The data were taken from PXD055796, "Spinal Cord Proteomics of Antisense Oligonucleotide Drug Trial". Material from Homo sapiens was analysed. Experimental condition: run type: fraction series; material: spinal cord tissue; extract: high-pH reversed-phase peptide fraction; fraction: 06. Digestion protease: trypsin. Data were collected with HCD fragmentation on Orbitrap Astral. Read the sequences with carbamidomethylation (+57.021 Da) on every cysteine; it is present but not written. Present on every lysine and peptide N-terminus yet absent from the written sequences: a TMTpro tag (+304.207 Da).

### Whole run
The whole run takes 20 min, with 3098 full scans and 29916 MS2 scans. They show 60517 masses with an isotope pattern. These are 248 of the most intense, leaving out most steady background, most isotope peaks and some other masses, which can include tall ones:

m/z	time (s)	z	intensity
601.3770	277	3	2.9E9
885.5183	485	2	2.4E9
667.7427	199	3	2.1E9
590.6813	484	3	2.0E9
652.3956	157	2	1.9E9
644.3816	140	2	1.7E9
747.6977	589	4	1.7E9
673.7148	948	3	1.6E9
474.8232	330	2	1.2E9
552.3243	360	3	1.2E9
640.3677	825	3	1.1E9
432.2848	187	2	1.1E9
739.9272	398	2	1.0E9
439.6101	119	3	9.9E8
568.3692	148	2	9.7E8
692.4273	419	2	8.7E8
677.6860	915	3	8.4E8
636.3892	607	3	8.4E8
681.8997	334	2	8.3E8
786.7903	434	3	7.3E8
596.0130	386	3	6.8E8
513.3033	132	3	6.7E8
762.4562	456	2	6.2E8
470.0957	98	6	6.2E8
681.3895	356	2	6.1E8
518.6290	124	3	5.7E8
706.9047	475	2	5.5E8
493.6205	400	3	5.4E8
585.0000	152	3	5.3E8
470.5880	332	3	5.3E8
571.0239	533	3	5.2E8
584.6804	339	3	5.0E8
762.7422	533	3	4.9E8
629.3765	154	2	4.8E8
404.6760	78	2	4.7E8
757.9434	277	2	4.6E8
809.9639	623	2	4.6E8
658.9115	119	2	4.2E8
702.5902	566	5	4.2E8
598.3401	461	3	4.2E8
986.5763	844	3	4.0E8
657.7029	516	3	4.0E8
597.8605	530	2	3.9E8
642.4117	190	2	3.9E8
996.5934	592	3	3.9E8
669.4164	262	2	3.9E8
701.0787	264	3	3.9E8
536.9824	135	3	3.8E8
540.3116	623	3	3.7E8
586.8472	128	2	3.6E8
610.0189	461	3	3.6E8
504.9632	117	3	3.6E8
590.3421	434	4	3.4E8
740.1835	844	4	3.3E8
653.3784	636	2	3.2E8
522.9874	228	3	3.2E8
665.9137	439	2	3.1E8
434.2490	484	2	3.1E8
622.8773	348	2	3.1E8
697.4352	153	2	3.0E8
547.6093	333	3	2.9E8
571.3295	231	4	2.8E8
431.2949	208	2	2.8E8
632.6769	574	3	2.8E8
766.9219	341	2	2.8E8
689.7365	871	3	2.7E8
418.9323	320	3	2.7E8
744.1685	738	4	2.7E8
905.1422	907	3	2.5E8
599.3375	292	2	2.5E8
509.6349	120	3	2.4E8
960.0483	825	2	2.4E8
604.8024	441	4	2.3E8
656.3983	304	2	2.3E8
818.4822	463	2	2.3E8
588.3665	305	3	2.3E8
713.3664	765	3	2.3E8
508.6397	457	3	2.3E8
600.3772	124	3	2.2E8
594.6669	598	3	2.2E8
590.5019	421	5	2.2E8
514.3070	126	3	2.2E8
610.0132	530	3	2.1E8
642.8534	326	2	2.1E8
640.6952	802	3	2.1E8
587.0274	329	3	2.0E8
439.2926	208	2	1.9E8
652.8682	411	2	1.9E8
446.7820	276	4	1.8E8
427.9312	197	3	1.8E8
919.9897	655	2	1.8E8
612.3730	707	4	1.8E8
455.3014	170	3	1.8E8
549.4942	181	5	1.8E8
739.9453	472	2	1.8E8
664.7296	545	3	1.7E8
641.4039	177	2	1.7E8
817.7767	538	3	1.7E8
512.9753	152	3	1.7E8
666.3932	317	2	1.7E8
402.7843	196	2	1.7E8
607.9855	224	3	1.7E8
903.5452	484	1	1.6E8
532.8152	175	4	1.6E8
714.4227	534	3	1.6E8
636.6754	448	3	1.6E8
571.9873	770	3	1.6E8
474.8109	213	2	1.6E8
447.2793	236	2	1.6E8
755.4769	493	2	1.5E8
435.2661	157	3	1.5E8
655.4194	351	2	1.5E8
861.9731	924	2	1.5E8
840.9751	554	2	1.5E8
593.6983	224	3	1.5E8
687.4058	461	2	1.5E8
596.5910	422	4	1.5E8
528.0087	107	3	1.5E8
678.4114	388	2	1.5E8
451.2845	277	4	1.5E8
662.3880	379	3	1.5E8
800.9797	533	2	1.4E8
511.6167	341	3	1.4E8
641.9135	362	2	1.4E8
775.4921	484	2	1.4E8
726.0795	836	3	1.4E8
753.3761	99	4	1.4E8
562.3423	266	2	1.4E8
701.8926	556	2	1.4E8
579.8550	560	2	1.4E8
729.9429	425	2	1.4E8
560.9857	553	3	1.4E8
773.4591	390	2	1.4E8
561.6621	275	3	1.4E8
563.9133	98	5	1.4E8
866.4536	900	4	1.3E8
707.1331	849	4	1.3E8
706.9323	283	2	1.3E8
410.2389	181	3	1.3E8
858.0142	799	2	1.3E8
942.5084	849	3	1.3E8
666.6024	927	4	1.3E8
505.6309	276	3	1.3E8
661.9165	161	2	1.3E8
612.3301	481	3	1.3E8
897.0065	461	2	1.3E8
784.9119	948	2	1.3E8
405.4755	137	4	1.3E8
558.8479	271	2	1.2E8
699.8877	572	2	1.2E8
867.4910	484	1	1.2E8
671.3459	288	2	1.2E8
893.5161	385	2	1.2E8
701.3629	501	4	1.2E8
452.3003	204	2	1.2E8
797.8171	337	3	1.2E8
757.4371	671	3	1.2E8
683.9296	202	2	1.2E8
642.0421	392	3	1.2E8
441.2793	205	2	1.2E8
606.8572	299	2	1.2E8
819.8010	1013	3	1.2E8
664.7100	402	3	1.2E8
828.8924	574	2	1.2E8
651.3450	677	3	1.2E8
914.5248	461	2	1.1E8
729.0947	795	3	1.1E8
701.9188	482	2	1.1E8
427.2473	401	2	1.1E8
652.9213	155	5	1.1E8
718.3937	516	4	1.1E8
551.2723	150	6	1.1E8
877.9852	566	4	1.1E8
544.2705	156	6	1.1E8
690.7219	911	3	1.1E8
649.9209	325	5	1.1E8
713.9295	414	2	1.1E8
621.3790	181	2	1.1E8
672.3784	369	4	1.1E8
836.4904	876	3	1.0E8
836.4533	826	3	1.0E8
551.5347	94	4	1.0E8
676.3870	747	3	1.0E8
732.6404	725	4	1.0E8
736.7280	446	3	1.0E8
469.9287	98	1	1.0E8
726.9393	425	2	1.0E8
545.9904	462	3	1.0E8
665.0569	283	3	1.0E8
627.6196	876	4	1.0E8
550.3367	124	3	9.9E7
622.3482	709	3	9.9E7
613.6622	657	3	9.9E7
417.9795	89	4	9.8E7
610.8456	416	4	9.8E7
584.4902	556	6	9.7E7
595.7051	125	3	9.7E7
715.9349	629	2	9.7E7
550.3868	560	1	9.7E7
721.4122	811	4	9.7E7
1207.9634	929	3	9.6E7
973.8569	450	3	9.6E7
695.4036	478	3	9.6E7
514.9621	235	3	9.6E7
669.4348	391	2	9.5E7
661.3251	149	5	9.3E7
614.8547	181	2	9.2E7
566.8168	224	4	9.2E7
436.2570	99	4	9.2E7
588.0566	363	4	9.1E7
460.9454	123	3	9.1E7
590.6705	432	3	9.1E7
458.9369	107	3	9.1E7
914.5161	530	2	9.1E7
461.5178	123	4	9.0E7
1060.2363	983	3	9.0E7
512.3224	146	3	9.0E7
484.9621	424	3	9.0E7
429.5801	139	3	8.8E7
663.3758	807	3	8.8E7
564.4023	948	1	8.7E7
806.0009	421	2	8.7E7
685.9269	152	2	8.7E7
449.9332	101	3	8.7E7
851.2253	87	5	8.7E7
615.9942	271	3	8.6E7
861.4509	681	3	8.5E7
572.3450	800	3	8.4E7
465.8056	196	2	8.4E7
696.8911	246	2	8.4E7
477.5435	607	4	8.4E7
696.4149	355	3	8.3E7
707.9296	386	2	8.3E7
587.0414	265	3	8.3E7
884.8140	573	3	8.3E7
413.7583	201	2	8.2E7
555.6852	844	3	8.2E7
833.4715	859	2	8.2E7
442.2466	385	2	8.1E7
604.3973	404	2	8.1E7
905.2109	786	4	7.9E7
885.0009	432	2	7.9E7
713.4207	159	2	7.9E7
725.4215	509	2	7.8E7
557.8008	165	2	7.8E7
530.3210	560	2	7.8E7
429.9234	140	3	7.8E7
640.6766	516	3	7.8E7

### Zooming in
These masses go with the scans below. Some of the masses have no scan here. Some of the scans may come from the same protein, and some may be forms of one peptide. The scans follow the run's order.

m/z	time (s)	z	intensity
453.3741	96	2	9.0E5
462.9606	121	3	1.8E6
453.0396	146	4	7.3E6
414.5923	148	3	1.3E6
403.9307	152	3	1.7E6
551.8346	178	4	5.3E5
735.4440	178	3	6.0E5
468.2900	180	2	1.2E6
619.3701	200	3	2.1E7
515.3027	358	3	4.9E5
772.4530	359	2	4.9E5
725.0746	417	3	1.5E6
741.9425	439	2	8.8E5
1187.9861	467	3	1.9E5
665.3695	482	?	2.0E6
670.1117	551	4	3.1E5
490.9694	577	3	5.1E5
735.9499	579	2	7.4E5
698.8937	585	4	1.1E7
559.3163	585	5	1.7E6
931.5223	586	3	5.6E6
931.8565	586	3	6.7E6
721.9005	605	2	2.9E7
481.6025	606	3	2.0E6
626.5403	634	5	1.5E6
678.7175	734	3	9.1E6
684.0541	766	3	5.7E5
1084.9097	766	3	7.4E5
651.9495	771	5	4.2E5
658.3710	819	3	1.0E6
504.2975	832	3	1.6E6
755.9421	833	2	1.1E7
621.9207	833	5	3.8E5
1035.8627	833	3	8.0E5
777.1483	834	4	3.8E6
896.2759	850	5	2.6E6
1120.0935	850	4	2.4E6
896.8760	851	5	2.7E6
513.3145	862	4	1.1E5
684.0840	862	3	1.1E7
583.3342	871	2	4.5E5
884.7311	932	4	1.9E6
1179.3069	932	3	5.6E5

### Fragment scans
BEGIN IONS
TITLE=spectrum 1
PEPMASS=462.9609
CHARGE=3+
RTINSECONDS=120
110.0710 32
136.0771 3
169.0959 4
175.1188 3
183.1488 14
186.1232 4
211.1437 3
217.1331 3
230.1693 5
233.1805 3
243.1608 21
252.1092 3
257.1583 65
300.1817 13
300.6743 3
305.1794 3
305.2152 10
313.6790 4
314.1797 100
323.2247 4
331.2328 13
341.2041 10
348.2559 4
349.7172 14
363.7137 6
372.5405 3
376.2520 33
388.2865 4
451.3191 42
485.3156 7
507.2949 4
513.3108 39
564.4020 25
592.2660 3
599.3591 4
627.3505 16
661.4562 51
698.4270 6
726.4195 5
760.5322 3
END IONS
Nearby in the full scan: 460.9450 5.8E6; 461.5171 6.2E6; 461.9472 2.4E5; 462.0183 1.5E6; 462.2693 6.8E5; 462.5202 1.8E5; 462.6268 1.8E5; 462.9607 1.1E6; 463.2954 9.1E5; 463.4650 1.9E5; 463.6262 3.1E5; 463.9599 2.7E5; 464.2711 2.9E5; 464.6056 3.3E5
Match: AHNVPLK [99%]
Ion assignments: 110.0710 H immonium; 183.1488 int(PL-CO); 211.1437 int(PL); 252.1092 int(HN); 257.1583 b2^2; 305.2152 cleaved tag; 314.1797 b3^2; 331.2328 y3^2; 348.2559 a1; 363.7137 b4^2; 376.2520 b1; 451.3191 y1; 485.3156 a2; 513.3108 b2; 564.4020 y2; 599.3591 a3; 627.3505 b3; 661.4562 y3; 698.4270 a4; 726.4195 b4

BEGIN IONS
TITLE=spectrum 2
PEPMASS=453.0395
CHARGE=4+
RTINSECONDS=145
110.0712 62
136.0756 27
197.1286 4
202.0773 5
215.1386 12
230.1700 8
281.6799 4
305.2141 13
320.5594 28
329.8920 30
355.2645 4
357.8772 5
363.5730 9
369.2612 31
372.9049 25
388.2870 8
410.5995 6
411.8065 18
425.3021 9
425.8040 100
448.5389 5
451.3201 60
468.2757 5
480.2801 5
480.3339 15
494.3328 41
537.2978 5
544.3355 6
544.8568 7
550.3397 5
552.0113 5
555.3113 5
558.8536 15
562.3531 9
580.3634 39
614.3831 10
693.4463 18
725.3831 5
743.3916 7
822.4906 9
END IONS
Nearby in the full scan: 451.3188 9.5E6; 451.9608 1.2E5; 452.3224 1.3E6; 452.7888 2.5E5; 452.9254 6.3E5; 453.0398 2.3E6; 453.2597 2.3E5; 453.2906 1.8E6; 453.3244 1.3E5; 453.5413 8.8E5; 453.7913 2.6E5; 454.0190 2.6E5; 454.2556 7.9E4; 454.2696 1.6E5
Match: KIHELEK [85%]; KLHELEK [10%]
Ion assignments under the best match: 110.0712 H immonium; 281.6799 y2-H2O^2; 305.2141 cleaved tag; 329.8920 b3^3; 369.2612 b1^2; 372.9049 b4^3; 410.5995 b5^3; 425.8040 b2^2; 448.5389 p-H2O^4; 451.3201 y1; 480.2801 y5^2; 494.3328 b3^2; 550.3397 b4-NH3^2; 558.8536 b4^2; 562.3531 y2-H2O; 580.3634 y2; 693.4463 y3; 822.4906 y4

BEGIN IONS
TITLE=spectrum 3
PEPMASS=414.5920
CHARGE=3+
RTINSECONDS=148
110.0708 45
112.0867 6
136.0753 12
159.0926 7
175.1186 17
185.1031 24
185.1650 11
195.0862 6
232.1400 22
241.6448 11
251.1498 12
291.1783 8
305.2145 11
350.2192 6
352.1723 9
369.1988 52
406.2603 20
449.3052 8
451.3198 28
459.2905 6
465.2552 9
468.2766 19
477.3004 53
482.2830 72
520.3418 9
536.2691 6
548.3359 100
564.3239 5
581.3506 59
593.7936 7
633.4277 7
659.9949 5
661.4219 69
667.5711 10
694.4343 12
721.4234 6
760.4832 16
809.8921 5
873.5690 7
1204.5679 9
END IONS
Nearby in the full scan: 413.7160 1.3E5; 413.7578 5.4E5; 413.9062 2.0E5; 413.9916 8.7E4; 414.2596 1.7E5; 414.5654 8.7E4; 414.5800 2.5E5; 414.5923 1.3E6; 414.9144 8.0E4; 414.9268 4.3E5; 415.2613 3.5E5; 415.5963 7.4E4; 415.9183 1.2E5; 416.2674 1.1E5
Match: TAALVLHGR [99%]
Ion assignments: 110.0708 H immonium; 112.0867 R-NH3 immonium; 175.1186 y1; 185.1031 y3^2; 195.0862 int(HG); 232.1400 y2; 241.6448 y4^2; 251.1498 int(LH); 291.1783 y5^2; 305.2145 cleaved tag; 350.2192 int(VLH); 352.1723 y3-NH3; 369.1988 y3; 406.2603 b1; 449.3052 a2; 459.2905 b2-H2O; 465.2552 y4-NH3; 477.3004 b2; 482.2830 y4; 520.3418 a3; 548.3359 b3; 564.3239 y5-NH3; 581.3506 y5; 633.4277 a4; 661.4219 b4; 694.4343 y6; 760.4832 b5; 873.5690 b6

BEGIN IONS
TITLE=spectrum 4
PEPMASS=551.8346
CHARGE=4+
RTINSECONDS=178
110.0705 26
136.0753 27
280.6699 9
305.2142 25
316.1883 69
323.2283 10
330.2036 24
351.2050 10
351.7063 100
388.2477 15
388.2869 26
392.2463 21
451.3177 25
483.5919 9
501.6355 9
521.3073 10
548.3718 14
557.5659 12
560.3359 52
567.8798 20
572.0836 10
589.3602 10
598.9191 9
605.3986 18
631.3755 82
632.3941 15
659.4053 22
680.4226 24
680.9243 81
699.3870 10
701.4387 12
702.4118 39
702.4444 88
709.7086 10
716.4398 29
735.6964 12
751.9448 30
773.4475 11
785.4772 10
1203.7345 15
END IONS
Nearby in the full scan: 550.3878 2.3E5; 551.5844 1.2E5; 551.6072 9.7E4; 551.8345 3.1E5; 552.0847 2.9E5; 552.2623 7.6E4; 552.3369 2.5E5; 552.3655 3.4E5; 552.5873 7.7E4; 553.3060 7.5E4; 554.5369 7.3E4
Match: SPAAAAAPEKPGPK [99%]
Ion assignments: 305.2142 cleaved tag; 392.2463 b1; 451.3177 y1; 501.6355 y9^3; 548.3718 y2; 560.3359 b3; 567.8798 y5^2; 605.3986 y3; 631.3755 b4; 632.3941 y6^2; 659.4053 int(PEK); 680.9243 y7^2; 702.4118 b5; 702.4444 y4; 716.4398 y8^2; 751.9448 b10^2; 773.4475 b6

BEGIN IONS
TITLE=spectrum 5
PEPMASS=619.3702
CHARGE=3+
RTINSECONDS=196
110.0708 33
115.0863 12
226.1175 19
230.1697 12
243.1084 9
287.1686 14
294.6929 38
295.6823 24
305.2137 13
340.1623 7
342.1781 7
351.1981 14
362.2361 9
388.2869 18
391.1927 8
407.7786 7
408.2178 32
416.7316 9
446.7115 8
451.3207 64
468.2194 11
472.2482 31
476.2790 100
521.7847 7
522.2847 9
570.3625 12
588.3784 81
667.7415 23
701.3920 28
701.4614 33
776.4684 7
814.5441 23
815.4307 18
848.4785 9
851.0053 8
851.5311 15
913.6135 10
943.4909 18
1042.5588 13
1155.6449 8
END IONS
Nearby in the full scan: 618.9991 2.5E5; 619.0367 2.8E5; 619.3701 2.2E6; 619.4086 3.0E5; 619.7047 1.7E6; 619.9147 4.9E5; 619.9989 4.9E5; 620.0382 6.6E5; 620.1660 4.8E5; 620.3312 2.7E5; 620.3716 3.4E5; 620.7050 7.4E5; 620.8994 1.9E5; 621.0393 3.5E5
Match: GNPQNQVLLHK [99%]
Ion assignments: 110.0708 H immonium; 226.1175 int(PQ); 243.1084 int(QN); 294.6929 y2^2; 305.2137 cleaved tag; 340.1623 int(NPQ); 342.1781 int(NQV); 362.2361 b1; 407.7786 y4^2; 451.3207 y1; 468.2194 int(PQNQ); 476.2790 b2; 588.3784 y2; 701.3920 b4; 701.4614 y3; 814.5441 y4; 815.4307 b5; 913.6135 y5; 943.4909 b6; 1042.5588 b7; 1155.6449 b8

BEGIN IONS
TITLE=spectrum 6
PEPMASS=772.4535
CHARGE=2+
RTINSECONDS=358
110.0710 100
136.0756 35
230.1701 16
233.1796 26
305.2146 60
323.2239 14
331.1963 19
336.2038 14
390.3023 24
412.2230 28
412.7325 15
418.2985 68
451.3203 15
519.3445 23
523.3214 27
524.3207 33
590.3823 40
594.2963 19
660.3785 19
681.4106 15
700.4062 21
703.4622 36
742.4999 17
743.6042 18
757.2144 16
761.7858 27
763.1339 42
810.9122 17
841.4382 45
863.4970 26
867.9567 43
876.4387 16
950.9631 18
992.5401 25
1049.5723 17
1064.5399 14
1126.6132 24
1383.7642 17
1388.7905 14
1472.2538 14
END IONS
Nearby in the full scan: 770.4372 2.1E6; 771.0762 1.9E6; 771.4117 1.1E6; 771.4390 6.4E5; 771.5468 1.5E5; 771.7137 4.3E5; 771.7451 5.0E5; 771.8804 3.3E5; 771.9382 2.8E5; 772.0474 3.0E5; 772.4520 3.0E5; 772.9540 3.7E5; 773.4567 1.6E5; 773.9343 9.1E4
Match: ITALCETK [99%]
Ion assignments: 305.2146 cleaved tag; 390.3023 a1; 412.2230 y4-H2O^2; 418.2985 b1; 451.3203 y1; 519.3445 b2; 590.3823 b3; 681.4106 y3; 703.4622 b4; 841.4382 y4; 863.4970 b5; 992.5401 b6; 1126.6132 y7

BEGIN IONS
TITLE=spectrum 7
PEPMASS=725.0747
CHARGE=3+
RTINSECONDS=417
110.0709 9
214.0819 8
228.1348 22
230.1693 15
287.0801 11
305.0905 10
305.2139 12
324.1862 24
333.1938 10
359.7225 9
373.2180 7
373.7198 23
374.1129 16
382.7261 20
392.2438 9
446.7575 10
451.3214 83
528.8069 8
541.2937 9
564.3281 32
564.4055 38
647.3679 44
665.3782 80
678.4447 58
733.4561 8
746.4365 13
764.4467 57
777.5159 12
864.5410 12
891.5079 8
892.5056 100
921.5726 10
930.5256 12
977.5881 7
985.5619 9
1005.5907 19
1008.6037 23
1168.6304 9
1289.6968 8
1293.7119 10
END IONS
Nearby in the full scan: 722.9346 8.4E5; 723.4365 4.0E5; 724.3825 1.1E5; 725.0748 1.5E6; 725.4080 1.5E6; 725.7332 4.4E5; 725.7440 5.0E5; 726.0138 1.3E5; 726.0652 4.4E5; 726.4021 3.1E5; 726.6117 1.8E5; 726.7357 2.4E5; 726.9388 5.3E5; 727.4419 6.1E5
Match: STATVQICSGSVNLK [99%]
Ion assignments: 228.1348 int(VQ); 287.0801 int(CSG-H2O); 305.0905 int(CSG); 305.2139 cleaved tag; 392.2438 b1; 451.3214 y1; 564.3281 b3; 564.4055 y2; 647.3679 b4-H2O; 665.3782 b4; 678.4447 y3; 746.4365 b5-H2O; 764.4467 b5; 777.5159 y4; 864.5410 y5; 891.5079 y14^2; 892.5056 b6; 921.5726 y6; 977.5881 a7; 1005.5907 b7; 1008.6037 y7; 1168.6304 y8

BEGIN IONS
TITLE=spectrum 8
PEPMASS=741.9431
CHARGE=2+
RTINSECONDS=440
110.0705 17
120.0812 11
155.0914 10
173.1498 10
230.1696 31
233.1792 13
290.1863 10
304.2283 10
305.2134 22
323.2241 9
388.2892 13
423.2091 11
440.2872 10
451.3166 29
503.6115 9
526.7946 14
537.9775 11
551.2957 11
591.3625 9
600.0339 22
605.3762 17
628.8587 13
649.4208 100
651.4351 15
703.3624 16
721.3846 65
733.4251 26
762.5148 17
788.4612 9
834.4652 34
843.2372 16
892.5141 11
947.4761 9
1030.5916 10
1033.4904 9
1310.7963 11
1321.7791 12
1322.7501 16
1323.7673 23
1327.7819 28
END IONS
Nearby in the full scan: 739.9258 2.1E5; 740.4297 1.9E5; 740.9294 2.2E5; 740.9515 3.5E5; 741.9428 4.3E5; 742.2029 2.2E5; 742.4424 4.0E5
Match: WTEIPTK [70%]
Ion assignments: 305.2134 cleaved tag; 451.3166 y1; 649.4208 y3; 703.3624 b3-H2O; 721.3846 b3; 733.4251 p-NH3^2; 762.5148 y4; 834.4652 b4

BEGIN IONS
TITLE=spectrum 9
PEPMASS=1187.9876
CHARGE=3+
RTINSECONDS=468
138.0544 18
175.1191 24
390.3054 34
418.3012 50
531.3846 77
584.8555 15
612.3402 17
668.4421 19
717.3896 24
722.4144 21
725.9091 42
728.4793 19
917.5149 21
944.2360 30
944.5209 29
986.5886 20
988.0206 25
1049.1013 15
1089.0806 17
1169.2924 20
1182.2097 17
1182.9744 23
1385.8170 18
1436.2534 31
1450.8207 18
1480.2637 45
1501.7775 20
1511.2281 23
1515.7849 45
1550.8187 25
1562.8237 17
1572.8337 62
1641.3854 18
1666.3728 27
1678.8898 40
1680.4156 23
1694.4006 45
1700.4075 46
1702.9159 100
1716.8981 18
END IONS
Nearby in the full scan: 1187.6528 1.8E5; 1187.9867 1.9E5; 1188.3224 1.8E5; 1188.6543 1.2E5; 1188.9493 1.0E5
Match: ILAAQGQLSAQGGAQPSVEAPAAPRPTATQLTR with an M+1 precursor [60%]
Ion assignments: 175.1191 y1; 390.3054 a1; 418.3012 b1; 531.3846 b2; 612.3402 int(PTATQL); 717.3896 y14-NH3^2; 725.9091 y14^2; 986.5886 b7; 1385.8170 b11; 1436.2534 y29-NH3^2; 1450.8207 y14; 1480.2637 y30^2; 1515.7849 y31^2; 1562.8237 y15-NH3

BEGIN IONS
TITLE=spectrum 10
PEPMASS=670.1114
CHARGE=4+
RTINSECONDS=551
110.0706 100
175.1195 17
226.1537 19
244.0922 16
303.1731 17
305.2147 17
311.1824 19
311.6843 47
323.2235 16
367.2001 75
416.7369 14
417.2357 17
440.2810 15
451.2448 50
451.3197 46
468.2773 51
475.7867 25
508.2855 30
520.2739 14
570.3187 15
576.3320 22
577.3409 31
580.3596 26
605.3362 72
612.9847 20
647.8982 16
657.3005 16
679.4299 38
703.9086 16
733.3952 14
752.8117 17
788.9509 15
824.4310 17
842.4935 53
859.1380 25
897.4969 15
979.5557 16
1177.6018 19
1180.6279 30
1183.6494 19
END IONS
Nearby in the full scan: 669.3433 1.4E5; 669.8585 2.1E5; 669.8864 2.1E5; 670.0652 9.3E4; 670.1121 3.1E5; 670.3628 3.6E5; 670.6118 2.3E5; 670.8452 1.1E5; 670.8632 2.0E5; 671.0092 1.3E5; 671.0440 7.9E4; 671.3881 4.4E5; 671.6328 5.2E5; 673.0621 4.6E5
Match: YHQVSLFYNELHYVEK [99%]
Ion assignments: 110.0706 H immonium; 244.0922 int(NE); 303.1731 b2^2; 305.2147 cleaved tag; 367.2001 b3^2; 416.7369 b4^2; 440.2810 a1; 451.2448 b5-H2O^2; 451.3197 y1; 468.2773 b1; 577.3409 a2; 580.3596 y2; 605.3362 b2; 679.4299 y3; 733.3952 b3; 842.4935 y4; 979.5557 y5

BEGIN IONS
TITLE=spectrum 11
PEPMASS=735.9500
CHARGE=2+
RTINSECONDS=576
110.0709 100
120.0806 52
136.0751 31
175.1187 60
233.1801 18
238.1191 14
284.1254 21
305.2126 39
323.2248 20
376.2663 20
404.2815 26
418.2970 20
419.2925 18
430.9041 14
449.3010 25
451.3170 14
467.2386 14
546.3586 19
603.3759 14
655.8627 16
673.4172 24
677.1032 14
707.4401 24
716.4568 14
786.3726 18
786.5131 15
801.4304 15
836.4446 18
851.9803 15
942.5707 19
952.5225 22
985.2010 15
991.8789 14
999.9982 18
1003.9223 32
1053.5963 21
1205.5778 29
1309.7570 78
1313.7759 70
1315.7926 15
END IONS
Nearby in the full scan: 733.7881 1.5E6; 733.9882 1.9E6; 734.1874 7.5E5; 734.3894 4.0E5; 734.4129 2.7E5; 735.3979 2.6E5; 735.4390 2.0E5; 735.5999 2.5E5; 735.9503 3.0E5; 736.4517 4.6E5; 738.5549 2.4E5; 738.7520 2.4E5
Match: LQLGPEILQR [90%]
Ion assignments: 175.1187 y1; 305.2126 cleaved tag; 418.2970 b1; 546.3586 b2; 716.4568 b4; 942.5707 b6; 1053.5963 y9

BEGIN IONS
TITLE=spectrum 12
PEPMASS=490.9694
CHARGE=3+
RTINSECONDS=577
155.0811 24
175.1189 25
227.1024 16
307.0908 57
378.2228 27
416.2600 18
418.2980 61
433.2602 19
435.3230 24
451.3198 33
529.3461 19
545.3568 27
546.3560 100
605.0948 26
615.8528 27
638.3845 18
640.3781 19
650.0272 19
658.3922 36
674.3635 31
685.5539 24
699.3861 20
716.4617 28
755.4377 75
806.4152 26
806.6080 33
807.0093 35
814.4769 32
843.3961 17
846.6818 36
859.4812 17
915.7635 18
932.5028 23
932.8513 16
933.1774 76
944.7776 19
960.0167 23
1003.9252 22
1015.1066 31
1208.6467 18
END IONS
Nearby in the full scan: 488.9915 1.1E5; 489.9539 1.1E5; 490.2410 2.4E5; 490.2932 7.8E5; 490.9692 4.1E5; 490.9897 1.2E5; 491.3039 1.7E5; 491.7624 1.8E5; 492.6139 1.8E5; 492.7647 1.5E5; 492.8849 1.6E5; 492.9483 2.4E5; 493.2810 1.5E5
The same neutral mass as scan 11, at another charge and at about the same time. Recurring here: that scan's b1, b2, b4 and y1.
Match: LQLGPEILQR [99%]
Ion assignments: 175.1189 y1; 378.2228 y6^2; 416.2600 y3; 418.2980 b1; 529.3461 y4; 546.3560 b2; 640.3781 y5-H2O; 658.3922 y5; 716.4617 b4; 755.4377 y6

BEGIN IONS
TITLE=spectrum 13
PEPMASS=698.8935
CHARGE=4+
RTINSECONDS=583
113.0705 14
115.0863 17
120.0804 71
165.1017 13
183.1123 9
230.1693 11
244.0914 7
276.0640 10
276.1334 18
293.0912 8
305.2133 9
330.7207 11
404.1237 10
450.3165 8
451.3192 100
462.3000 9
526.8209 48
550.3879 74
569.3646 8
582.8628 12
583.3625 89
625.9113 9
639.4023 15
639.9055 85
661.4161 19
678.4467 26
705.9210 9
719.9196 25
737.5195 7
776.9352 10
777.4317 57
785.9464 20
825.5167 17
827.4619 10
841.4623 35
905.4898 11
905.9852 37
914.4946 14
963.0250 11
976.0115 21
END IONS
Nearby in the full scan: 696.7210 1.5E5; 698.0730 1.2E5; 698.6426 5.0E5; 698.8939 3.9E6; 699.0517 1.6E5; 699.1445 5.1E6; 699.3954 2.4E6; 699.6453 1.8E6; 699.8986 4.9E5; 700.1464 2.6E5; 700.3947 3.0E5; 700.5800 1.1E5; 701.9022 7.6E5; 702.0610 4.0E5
Match: KWELICDQ(deam)ERFQVK [50%]; KWELICDQERFQVK with an M+1 precursor [30%]; KWELICDQERFQ(deam)VK [10%]
Ion assignments under the best match: 120.0804 F immonium; 276.0640 int(CD); 276.1334 int(FQ); 305.2133 cleaved tag; 451.3192 y1; 462.3000 b2^2; 526.8209 b3^2; 550.3879 y2; 583.3625 b4^2; 639.9055 b5^2; 661.4161 y3-NH3; 678.4467 y3; 719.9196 b6^2; 737.5195 b1; 777.4317 b7^2; 825.5167 y4; 976.0115 b10-NH3^2

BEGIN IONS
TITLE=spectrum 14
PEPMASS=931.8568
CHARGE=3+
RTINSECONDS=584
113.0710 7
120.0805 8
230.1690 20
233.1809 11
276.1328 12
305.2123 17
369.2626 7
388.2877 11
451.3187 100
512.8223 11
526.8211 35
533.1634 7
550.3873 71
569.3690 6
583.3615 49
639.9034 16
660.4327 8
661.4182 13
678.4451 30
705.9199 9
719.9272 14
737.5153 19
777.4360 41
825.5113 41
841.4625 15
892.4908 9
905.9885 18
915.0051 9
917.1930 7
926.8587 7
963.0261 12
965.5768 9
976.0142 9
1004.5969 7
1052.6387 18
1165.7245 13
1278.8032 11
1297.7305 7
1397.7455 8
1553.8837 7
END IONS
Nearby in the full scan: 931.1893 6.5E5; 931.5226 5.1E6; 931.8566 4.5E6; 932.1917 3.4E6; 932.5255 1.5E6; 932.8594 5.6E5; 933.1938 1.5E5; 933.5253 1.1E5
Match: KWELICDQERFQVK with an M+2 precursor [50%]; KWELICDQERFQ(deam)VK with an M+1 precursor [20%]; KWELICDQ(deam)ERFQVK with an M+1 precursor [15%]
Ion assignments under the best match: 120.0805 F immonium; 276.1328 int(FQ); 305.2123 cleaved tag; 369.2626 b1^2; 451.3187 y1; 526.8211 b3^2; 533.1634 int(CDQE); 550.3873 y2; 583.3615 b4^2; 639.9034 b5^2; 660.4327 y3-H2O; 661.4182 y3-NH3; 678.4451 y3; 719.9272 b6^2; 737.5153 b1; 777.4360 b7^2; 825.5113 y4; 841.4625 b8^2; 905.9885 b9^2; 1052.6387 b3; 1165.7245 b4; 1278.8032 b5; 1553.8837 b7

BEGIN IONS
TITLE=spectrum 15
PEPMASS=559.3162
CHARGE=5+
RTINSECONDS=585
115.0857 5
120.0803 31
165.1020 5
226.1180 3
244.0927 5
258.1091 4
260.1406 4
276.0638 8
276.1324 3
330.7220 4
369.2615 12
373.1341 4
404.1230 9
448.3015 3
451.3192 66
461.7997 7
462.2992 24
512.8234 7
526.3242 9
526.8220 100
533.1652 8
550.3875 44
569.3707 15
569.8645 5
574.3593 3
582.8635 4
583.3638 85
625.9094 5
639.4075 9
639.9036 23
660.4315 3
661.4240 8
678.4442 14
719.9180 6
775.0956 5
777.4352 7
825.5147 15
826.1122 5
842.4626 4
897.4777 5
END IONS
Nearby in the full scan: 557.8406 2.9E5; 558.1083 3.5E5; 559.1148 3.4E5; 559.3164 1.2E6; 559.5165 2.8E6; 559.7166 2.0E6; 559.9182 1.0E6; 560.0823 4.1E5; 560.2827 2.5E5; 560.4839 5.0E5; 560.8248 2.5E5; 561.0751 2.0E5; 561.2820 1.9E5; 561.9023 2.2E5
Match: KWELICDQ(deam)ERFQVK [85%]
Ion assignments: 120.0803 F immonium; 276.0638 int(CD); 276.1324 int(FQ); 369.2615 b1^2; 451.3192 y1; 462.2992 b2^2; 526.8220 b3^2; 550.3875 y2; 574.3593 b4-H2O^2; 583.3638 b4^2; 639.9036 b5^2; 660.4315 y3-H2O; 661.4240 y3-NH3; 678.4442 y3; 719.9180 b6^2; 777.4352 b7^2; 825.5147 y4; 897.4777 b9-H2O^2

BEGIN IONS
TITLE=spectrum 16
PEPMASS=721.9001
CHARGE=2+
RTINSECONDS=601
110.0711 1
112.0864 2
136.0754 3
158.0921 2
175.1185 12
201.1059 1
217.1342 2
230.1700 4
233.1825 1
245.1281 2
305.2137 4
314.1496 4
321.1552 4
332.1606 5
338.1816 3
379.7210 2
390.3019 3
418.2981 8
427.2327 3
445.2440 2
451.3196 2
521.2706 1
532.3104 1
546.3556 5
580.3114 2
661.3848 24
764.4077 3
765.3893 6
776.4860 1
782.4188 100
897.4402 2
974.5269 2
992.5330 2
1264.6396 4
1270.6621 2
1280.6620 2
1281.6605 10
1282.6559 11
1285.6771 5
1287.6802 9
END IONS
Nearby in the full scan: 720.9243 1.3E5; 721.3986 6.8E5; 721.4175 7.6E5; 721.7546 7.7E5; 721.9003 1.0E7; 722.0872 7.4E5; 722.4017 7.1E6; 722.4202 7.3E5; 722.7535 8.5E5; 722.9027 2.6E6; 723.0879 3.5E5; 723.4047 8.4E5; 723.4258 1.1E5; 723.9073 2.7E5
Match: LQDPFSLYR [99%]
Ion assignments: 112.0864 R-NH3 immonium; 136.0754 Y immonium; 158.0921 y1-NH3; 175.1185 y1; 217.1342 int(PF-CO); 245.1281 int(PF); 305.2137 cleaved tag; 314.1496 int(PFS-H2O); 321.1552 y2-NH3; 332.1606 int(PFS); 338.1816 y2; 390.3019 a1; 418.2981 b1; 445.2440 int(PFSL); 521.2706 y4-NH3; 546.3556 b2; 661.3848 b3; 764.4077 y6-H2O; 765.3893 y6-NH3; 782.4188 y6; 897.4402 y7; 974.5269 b6-H2O; 992.5330 b6

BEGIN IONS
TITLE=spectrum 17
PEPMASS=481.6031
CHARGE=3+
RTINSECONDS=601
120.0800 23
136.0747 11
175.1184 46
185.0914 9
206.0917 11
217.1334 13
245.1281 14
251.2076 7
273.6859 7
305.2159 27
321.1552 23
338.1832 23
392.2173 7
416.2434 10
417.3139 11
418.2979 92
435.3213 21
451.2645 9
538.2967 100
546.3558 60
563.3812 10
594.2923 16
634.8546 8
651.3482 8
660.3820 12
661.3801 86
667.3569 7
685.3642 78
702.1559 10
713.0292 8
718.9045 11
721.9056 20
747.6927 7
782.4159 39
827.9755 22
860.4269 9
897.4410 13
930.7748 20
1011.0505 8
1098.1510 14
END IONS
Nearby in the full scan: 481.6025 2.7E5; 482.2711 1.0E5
Same neutral mass as scan 16, in a different charge state and at about the same time. Recurring here: that scan's b1, b2, b3, y1, y2, y6 and y7.
Match: LQDPFSLYR [99%]
Ion assignments: 120.0800 F immonium; 136.0747 Y immonium; 175.1184 y1; 217.1334 int(PF-CO); 245.1281 int(PF); 305.2159 cleaved tag; 321.1552 y2-NH3; 338.1832 y2; 418.2979 b1; 451.2645 y3; 538.2967 y4; 546.3558 b2; 661.3801 b3; 667.3569 y5-H2O; 685.3642 y5; 782.4159 y6; 897.4410 y7

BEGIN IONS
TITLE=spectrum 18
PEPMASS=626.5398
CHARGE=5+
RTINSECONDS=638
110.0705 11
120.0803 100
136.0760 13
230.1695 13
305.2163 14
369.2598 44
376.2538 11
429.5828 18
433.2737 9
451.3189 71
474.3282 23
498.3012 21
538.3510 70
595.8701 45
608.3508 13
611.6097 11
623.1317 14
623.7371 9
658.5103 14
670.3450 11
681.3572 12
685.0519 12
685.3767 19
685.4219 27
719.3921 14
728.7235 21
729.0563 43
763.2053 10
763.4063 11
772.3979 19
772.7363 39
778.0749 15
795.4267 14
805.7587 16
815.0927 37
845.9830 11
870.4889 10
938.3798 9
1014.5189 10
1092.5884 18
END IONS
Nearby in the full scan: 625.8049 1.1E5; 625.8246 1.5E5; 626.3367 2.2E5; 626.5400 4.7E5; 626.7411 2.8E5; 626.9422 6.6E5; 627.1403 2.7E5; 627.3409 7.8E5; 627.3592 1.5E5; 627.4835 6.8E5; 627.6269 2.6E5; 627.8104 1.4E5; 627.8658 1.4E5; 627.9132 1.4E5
Match: KPLENLSDEDRFMMQFSK with an M+1 precursor [99%]
Ion assignments: 120.0803 F immonium; 305.2163 cleaved tag; 369.2598 b1^2; 451.3189 y1; 474.3282 b3^2; 538.3510 y2; 595.8701 b5^2; 681.3572 y8-NH3^2; 685.0519 b12^3; 685.4219 y3; 728.7235 b13^3; 729.0563 b13^3 M+1; 772.3979 b14^3; 772.7363 b14^3 M+1; 815.0927 b15^3; 1092.5884 b13^2

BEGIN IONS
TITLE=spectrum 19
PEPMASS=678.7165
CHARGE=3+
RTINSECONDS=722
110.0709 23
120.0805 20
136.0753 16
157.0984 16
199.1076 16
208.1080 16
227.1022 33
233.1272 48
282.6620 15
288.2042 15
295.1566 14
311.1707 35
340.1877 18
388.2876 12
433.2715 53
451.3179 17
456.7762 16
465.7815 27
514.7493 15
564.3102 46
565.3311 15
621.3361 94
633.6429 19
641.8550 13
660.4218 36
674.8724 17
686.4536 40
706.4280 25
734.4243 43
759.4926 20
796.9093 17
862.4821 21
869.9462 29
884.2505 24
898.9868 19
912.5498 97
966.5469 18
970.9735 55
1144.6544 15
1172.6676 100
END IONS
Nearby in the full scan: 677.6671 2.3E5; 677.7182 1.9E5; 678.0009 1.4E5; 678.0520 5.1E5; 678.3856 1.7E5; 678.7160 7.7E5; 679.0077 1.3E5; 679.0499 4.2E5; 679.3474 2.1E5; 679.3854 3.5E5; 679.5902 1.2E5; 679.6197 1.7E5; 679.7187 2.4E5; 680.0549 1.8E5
Match: QMGLQPYPEILVVSR [99%]
Ion assignments: 136.0753 Y immonium; 199.1076 int(PE-CO); 227.1022 int(PE); 340.1877 int(PEI); 433.2715 b1; 456.7762 y8^2; 564.3102 b2; 621.3361 b3; 641.8550 y11-H2O^2; 686.4536 y6; 706.4280 a4; 734.4243 b4; 862.4821 b5; 912.5498 y8; 1172.6676 y10

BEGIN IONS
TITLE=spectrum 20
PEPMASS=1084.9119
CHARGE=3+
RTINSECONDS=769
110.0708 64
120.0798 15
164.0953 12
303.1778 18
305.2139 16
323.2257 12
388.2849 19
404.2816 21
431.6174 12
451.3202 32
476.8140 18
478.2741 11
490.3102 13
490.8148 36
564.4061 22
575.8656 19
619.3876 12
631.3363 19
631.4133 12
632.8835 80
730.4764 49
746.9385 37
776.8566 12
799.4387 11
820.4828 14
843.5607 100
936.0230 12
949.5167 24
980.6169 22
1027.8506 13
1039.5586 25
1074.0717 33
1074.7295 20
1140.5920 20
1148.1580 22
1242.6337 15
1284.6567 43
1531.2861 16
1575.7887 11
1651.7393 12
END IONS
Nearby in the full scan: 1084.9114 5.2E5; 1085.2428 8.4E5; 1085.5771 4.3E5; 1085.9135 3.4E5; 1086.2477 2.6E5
Match: VVAGVLHLGNIDFEEAGSTSGGCNLK [99%]
Ion assignments: 110.0708 H immonium; 120.0798 F immonium; 305.2139 cleaved tag; 404.2816 b1; 451.3202 y1; 490.8148 b7^2; 564.4061 y2; 575.8656 b9^2; 631.4133 b4; 632.8835 b10^2; 730.4764 b5; 746.9385 b12^2; 820.4828 b13^2; 843.5607 b6; 949.5167 b15^2; 980.6169 b7; 1039.5586 y7; 1140.5920 y8; 1284.6567 y10

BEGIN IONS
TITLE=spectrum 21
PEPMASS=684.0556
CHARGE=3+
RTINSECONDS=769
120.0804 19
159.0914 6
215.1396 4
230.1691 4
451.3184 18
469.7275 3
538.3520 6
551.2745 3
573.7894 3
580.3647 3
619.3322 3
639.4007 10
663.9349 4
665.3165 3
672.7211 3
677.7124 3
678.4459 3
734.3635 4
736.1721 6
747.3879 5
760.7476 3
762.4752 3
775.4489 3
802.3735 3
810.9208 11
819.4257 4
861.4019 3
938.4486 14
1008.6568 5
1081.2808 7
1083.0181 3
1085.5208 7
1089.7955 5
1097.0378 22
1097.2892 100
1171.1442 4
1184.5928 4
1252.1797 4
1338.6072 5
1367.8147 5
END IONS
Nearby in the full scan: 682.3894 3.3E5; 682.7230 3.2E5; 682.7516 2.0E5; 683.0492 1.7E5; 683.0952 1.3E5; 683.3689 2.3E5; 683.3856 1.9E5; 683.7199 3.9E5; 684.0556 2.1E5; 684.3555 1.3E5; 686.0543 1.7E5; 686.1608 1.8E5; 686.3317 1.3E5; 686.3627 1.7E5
Match: ENEGFGFVILTSK with an M+1 precursor [99%]
Ion assignments: 120.0804 F immonium; 451.3184 y1; 538.3520 y2; 639.4007 y3; 677.7124 p-H2O^3; 734.3635 b4; 938.4486 b6; 1085.5208 b7; 1184.5928 b8

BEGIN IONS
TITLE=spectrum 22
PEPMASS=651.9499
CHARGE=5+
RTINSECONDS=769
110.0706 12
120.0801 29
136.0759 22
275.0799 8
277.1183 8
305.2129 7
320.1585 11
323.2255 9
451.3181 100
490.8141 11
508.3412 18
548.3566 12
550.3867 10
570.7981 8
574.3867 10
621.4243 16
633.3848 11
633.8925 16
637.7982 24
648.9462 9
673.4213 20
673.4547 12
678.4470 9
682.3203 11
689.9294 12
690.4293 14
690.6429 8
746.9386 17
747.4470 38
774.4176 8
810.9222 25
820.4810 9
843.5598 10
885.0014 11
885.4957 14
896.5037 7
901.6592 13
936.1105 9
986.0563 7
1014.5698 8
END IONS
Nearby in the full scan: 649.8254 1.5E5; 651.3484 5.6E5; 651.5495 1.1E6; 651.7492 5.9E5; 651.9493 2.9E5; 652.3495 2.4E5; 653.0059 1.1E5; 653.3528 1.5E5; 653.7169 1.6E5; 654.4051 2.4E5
Match: VVAGVLHLGNIDFEEAGSTSGGCNLK with an M+3 precursor [90%]
Ion assignments: 110.0706 H immonium; 120.0801 F immonium; 275.0799 int(GGC); 305.2129 cleaved tag; 451.3181 y1; 490.8141 b7^2; 570.7981 y8^2; 574.3867 b3; 678.4470 y3; 746.9386 b12^2; 747.4470 b12^2 M+1; 820.4810 b13^2; 843.5598 b6; 885.0014 b14^2; 885.4957 b14^2 M+1

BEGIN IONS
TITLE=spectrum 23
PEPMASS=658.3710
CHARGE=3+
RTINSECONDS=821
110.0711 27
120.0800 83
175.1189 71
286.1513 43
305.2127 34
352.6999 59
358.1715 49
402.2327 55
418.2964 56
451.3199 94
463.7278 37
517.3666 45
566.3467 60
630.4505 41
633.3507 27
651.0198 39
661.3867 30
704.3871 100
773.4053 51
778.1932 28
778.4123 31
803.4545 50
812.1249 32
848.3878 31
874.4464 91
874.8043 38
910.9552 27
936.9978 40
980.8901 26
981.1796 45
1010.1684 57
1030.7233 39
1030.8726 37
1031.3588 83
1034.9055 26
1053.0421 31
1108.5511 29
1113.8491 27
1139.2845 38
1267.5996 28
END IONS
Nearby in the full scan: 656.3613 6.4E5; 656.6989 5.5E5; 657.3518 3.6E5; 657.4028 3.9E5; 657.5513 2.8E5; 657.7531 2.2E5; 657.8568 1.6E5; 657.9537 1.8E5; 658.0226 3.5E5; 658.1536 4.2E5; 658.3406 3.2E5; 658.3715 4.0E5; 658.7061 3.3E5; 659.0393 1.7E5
Match: EAQAVLACFLDK [90%]
Ion assignments: 120.0800 F immonium; 305.2127 cleaved tag; 451.3199 y1; 566.3467 y2; 633.3507 b3; 704.3871 b4; 803.4545 b5

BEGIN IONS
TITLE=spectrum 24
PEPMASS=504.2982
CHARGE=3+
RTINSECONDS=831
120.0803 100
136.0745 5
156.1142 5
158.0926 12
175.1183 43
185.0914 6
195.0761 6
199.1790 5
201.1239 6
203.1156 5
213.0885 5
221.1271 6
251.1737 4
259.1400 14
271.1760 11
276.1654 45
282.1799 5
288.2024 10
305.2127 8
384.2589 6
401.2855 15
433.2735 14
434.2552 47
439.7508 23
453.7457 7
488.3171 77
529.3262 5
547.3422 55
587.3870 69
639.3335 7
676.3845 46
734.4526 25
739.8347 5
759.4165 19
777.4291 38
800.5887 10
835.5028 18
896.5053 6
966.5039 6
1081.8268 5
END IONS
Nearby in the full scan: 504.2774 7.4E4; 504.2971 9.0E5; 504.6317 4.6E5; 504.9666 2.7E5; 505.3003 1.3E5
Match: EIETFVSLLR [99%]
Ion assignments: 120.0803 F immonium; 158.0926 y1-NH3; 175.1183 y1; 201.1239 int(SL); 271.1760 y2-NH3; 288.2024 y2; 305.2127 cleaved tag; 384.2589 y3-NH3; 401.2855 y3; 434.2552 b1; 488.3171 y4; 529.3262 b2-H2O; 547.3422 b2; 587.3870 y5; 676.3845 b3; 734.4526 y6; 759.4165 b4-H2O; 777.4291 b4; 835.5028 y7

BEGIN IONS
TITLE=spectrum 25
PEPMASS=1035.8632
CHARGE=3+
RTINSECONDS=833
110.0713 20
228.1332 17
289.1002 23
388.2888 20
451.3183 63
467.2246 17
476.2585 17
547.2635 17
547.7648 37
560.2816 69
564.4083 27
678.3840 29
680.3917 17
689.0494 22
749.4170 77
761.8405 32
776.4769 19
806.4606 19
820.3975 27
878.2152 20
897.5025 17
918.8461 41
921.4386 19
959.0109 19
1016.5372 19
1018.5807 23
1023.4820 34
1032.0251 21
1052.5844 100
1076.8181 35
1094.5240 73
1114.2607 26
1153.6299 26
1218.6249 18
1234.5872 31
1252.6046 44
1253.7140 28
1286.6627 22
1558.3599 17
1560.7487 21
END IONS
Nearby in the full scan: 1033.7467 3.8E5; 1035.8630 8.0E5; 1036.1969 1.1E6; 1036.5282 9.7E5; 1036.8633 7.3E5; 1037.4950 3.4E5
Match: EMLAGCGAGTCQVIVTTPMEMLK [90%]
Ion assignments: 228.1332 int(QV); 451.3183 y1; 564.4083 y2; 678.3840 b3; 749.4170 b4; 806.4606 y4-H2O; 1023.4820 b7; 1052.5844 y6; 1094.5240 b8; 1153.6299 y7; 1234.5872 b10-H2O; 1252.6046 b10

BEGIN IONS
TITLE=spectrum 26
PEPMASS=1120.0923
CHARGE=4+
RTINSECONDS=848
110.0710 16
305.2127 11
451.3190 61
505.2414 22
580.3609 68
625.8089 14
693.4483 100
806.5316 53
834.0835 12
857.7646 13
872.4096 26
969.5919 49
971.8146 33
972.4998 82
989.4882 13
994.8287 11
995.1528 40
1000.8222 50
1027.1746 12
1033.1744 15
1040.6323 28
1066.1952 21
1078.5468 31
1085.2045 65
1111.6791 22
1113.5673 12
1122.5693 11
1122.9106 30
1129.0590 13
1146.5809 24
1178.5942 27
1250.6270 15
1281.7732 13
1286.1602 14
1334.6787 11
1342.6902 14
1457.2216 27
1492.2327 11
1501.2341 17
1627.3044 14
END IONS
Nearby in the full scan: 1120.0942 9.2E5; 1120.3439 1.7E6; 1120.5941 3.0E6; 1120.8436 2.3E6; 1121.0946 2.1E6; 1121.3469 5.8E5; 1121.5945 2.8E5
Match: ESGYMHIQCTKPDTVGSALNDSPVGLAAYILEK [99%]
Ion assignments: 110.0710 H immonium; 305.2127 cleaved tag; 451.3190 y1; 505.2414 b6^2; 580.3609 y2; 625.8089 b8^2; 693.4483 y3; 806.5316 y4; 834.0835 b17^3; 857.7646 b18^3; 872.4096 b5; 969.5919 y5; 971.8146 b21^3; 972.4998 b11^2; 1000.8222 b22^3; 1033.1744 b23^3; 1040.6323 y6; 1066.1952 b24^3; 1078.5468 b13^2; 1085.2045 b25^3; 1111.6791 y7; 1122.5693 b7; 1122.9106 b26^3; 1129.0590 b14^2; 1146.5809 b27^3; 1178.5942 b15^2; 1250.6270 b8; 1281.7732 y9; 1286.1602 b18^2; 1342.6902 b19^2; 1457.2216 b21^2; 1492.2327 b22-NH3^2; 1627.3044 b25^2

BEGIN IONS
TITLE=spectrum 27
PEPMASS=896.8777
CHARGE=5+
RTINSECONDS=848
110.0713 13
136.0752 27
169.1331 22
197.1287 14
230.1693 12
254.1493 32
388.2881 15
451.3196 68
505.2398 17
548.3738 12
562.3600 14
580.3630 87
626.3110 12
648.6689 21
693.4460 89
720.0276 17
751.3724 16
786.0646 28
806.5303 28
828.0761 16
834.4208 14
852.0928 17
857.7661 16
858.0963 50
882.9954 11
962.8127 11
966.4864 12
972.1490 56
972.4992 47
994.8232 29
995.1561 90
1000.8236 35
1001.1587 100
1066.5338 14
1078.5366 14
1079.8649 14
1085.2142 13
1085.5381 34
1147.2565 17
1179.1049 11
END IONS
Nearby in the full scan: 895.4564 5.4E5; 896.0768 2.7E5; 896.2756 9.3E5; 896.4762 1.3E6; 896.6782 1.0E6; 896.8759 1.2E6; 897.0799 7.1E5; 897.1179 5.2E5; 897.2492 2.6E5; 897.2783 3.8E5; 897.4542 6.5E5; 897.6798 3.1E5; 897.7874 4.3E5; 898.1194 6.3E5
Match: ESGYMHIQCTKPDTVGSALNDSPVGLAAYILEK with an M+3 precursor [90%]
Ion assignments: 110.0713 H immonium; 136.0752 Y immonium; 169.1331 int(PV-CO); 197.1287 int(PV); 254.1493 int(PVG); 451.3196 y1; 505.2398 b6^2; 580.3630 y2; 648.6689 b11^3; 693.4460 y3; 786.0646 b15^3; 806.5303 y4; 857.7661 b18^3; 858.0963 b18^3 M+1; 972.4992 b11^2; 1000.8236 b22^3; 1001.1587 b22^3 M+1; 1078.5366 b13^2; 1085.2142 b25^3

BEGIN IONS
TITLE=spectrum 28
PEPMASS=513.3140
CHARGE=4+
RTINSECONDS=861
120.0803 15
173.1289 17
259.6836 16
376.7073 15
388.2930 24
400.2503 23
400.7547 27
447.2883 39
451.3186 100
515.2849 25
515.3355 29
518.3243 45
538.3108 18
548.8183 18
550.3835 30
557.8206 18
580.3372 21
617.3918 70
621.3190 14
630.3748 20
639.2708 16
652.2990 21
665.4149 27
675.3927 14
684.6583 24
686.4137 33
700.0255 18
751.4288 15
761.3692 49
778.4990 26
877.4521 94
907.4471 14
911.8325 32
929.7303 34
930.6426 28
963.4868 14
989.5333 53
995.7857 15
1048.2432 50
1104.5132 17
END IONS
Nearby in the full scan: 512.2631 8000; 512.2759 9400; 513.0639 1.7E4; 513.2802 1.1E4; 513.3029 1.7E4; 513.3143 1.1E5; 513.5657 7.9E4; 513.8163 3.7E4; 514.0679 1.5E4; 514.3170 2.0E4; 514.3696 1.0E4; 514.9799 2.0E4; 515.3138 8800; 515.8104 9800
Match: AAAVSLENVLLDVK [99%]
Ion assignments: 447.2883 b2; 451.3186 y1; 518.3243 b3; 550.3835 y2; 617.3918 b4; 665.4149 y3; 686.4137 b5-H2O; 778.4990 y4

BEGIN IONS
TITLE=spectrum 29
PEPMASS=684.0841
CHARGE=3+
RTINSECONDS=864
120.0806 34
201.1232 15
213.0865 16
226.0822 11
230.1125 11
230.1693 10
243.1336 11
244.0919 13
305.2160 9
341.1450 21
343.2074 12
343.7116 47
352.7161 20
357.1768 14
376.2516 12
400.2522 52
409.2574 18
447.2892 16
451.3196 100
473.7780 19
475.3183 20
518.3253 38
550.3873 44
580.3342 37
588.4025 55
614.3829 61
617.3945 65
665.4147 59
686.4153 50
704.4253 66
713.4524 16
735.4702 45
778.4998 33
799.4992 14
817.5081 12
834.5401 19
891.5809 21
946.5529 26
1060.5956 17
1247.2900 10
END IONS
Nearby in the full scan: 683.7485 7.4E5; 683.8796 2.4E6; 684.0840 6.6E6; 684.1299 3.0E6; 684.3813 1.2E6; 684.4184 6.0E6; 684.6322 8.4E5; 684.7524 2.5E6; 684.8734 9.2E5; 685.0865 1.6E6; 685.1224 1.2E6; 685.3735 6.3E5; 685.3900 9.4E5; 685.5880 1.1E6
The same neutral mass as scan 28, at another charge and at about the same time. Shared peaks include scan 28's b2, b3, b4, y1, y2, y3 and y4.
Match: AAAVSLENVLLDVK [99%]
Ion assignments: 201.1232 int(SL); 226.0822 int(EN-H2O); 243.1336 int(LE); 244.0919 int(EN); 305.2160 cleaved tag; 357.1768 int(LEN); 376.2516 b1; 447.2892 b2; 451.3196 y1; 518.3253 b3; 550.3873 y2; 617.3945 b4; 665.4147 y3; 686.4153 b5-H2O; 704.4253 b5; 778.4998 y4; 799.4992 b6-H2O; 817.5081 b6; 891.5809 y5; 946.5529 b7; 1060.5956 b8

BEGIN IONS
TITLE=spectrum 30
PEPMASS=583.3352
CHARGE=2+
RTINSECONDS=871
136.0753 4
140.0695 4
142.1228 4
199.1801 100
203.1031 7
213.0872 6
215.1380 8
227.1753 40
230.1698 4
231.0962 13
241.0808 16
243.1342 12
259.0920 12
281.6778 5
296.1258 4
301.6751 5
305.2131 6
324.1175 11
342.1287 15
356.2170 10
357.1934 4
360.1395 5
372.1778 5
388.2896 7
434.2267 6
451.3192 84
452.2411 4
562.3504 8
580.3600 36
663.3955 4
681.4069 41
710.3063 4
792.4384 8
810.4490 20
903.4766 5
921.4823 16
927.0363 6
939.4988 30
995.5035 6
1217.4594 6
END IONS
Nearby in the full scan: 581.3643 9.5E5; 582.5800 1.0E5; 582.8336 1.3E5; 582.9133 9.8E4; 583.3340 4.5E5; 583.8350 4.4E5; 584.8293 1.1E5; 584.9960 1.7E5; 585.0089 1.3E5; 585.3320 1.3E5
Match: unassigned

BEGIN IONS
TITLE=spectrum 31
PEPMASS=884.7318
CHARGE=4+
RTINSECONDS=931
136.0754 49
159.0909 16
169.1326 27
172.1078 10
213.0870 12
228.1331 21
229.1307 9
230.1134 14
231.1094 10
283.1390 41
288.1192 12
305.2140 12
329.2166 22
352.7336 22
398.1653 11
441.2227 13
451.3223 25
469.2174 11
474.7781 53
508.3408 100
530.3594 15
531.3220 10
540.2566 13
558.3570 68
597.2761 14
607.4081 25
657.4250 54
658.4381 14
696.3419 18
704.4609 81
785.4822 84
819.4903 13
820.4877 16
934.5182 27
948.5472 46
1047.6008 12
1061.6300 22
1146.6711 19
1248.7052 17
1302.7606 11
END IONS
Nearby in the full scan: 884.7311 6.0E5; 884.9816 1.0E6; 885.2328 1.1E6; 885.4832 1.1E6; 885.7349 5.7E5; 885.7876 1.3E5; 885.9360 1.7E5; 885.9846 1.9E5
Match: PGVVQYLGETQFAPGQWAGVVLDDPVGK [99%]
Ion assignments: 136.0754 Y immonium; 159.0909 W immonium; 213.0870 int(DP); 228.1331 int(VQ); 230.1134 int(TQ); 283.1390 int(PGQ); 288.1192 int(GET); 305.2140 cleaved tag; 352.7336 y4^2; 451.3223 y1; 469.2174 int(PGQW); 508.3408 y2; 530.3594 a3; 540.2566 int(PGQWA); 558.3570 b3; 597.2761 int(PGQWAG); 607.4081 y3; 657.4250 b4; 704.4609 y4; 785.4822 b5; 819.4903 y5; 934.5182 y6; 948.5472 b6; 1047.6008 y7; 1061.6300 b7; 1146.6711 y8; 1302.7606 y10

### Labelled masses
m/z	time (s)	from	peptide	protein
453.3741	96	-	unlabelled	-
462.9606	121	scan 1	AHNVPLK	FMNL2
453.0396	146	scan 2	KIHELEK	FMNL2 (or a close relative)
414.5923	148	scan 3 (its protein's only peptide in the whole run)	TAALVLHGR	FAM114A2 (rests on one peptide)
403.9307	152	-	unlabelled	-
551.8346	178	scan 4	SPAAAAAPEKPGPK	CLIP2
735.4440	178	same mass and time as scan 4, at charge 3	SPAAAAAPEKPGPK	CLIP2
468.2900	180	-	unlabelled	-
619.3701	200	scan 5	GNPQNQVLLHK	ITPR2
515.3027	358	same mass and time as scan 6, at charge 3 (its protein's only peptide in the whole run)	ITALCETK	ATG2A (rests on one peptide)
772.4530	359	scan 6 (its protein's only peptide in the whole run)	ITALCETK	ATG2A (rests on one peptide)
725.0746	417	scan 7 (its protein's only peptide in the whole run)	STATVQICSGSVNLK	ODR4 (rests on one peptide)
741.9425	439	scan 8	WTEIPTK (uncertain)	ITPR2, if the peptide is right
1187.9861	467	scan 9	ILAAQGQLSAQGGAQPSVEAPAAPRPTATQLTR with an M+1 precursor (uncertain)	SLC25A22, if the peptide is right
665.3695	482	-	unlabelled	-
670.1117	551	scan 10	YHQVSLFYNELHYVEK	FMNL2
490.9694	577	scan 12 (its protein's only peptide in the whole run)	LQLGPEILQR	AMACR (rests on one peptide)
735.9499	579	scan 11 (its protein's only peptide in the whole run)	LQLGPEILQR	AMACR (rests on one peptide)
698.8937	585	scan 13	KWELICDQ(deam)ERFQVK (uncertain)	FMNL2 (or a close relative)
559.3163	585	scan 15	KWELICDQ(deam)ERFQVK	FMNL2 (or a close relative)
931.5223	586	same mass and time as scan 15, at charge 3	KWELICDQ(deam)ERFQVK	FMNL2 (or a close relative)
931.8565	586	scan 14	KWELICDQERFQVK with an M+2 precursor (uncertain)	FMNL2 (or a close relative)
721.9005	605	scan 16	LQDPFSLYR	SDHB
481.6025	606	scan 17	LQDPFSLYR	SDHB
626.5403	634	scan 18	KPLENLSDEDRFMMQFSK with an M+1 precursor	FMNL2
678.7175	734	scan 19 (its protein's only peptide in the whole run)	QMGLQPYPEILVVSR	RIPK2 (rests on one peptide)
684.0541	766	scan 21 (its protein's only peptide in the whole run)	ENEGFGFVILTSK with an M+1 precursor	MAGI3 (rests on one peptide)
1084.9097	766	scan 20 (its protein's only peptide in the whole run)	VVAGVLHLGNIDFEEAGSTSGGCNLK	MYO6 (rests on one peptide)
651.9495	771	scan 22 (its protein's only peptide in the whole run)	VVAGVLHLGNIDFEEAGSTSGGCNLK with an M+3 precursor	MYO6 (rests on one peptide)
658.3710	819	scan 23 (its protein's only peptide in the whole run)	EAQAVLACFLDK	PDE8A (rests on one peptide)
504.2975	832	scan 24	EIETFVSLLR	ITPR2
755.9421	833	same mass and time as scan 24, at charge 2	EIETFVSLLR	ITPR2
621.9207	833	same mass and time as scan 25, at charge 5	EMLAGCGAGTCQVIVTTPMEMLK	SLC25A22
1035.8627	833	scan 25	EMLAGCGAGTCQVIVTTPMEMLK	SLC25A22
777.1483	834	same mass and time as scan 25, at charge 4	EMLAGCGAGTCQVIVTTPMEMLK	SLC25A22
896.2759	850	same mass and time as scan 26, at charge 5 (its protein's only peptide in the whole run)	ESGYMHIQCTKPDTVGSALNDSPVGLAAYILEK	EPHX1 (rests on one peptide)
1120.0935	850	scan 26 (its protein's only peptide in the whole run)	ESGYMHIQCTKPDTVGSALNDSPVGLAAYILEK	EPHX1 (rests on one peptide)
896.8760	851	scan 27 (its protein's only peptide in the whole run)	ESGYMHIQCTKPDTVGSALNDSPVGLAAYILEK with an M+3 precursor	EPHX1 (rests on one peptide)
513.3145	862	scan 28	AAAVSLENVLLDVK	FMNL2 (or a close relative)
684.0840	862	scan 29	AAAVSLENVLLDVK	FMNL2 (or a close relative)
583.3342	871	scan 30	unlabelled	-
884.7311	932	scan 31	PGVVQYLGETQFAPGQWAGVVLDDPVGK	CLIP2
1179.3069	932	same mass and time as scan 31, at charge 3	PGVVQYLGETQFAPGQWAGVVLDDPVGK	CLIP2

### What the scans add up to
- Scans 1, 2, 10, 13, 14, 15, 18, 28 and 29: 6 peptides of Formin-like protein 2 (FMNL2, Q96PY5). These scans cover residues 16-22, 60-73, 471-477, 757-774 and 875-904 of its 1086 residues. 3 of the peptides could also come from a close relative.
- Scans 4 and 31: 2 peptides of CAP-Gly domain-containing linker protein 2 (CLIP2, Q9UDT6). These scans cover residues 54-67 and 92-119 of its 1046 residues.
- Scans 5 and 24: 2 peptides of Inositol 1,4,5-trisphosphate-gated calcium channel ITPR2 (ITPR2, Q14571). These scans cover residues 614-623 and 1248-1258 of its 2701 residues. Scan 8 may belong here too.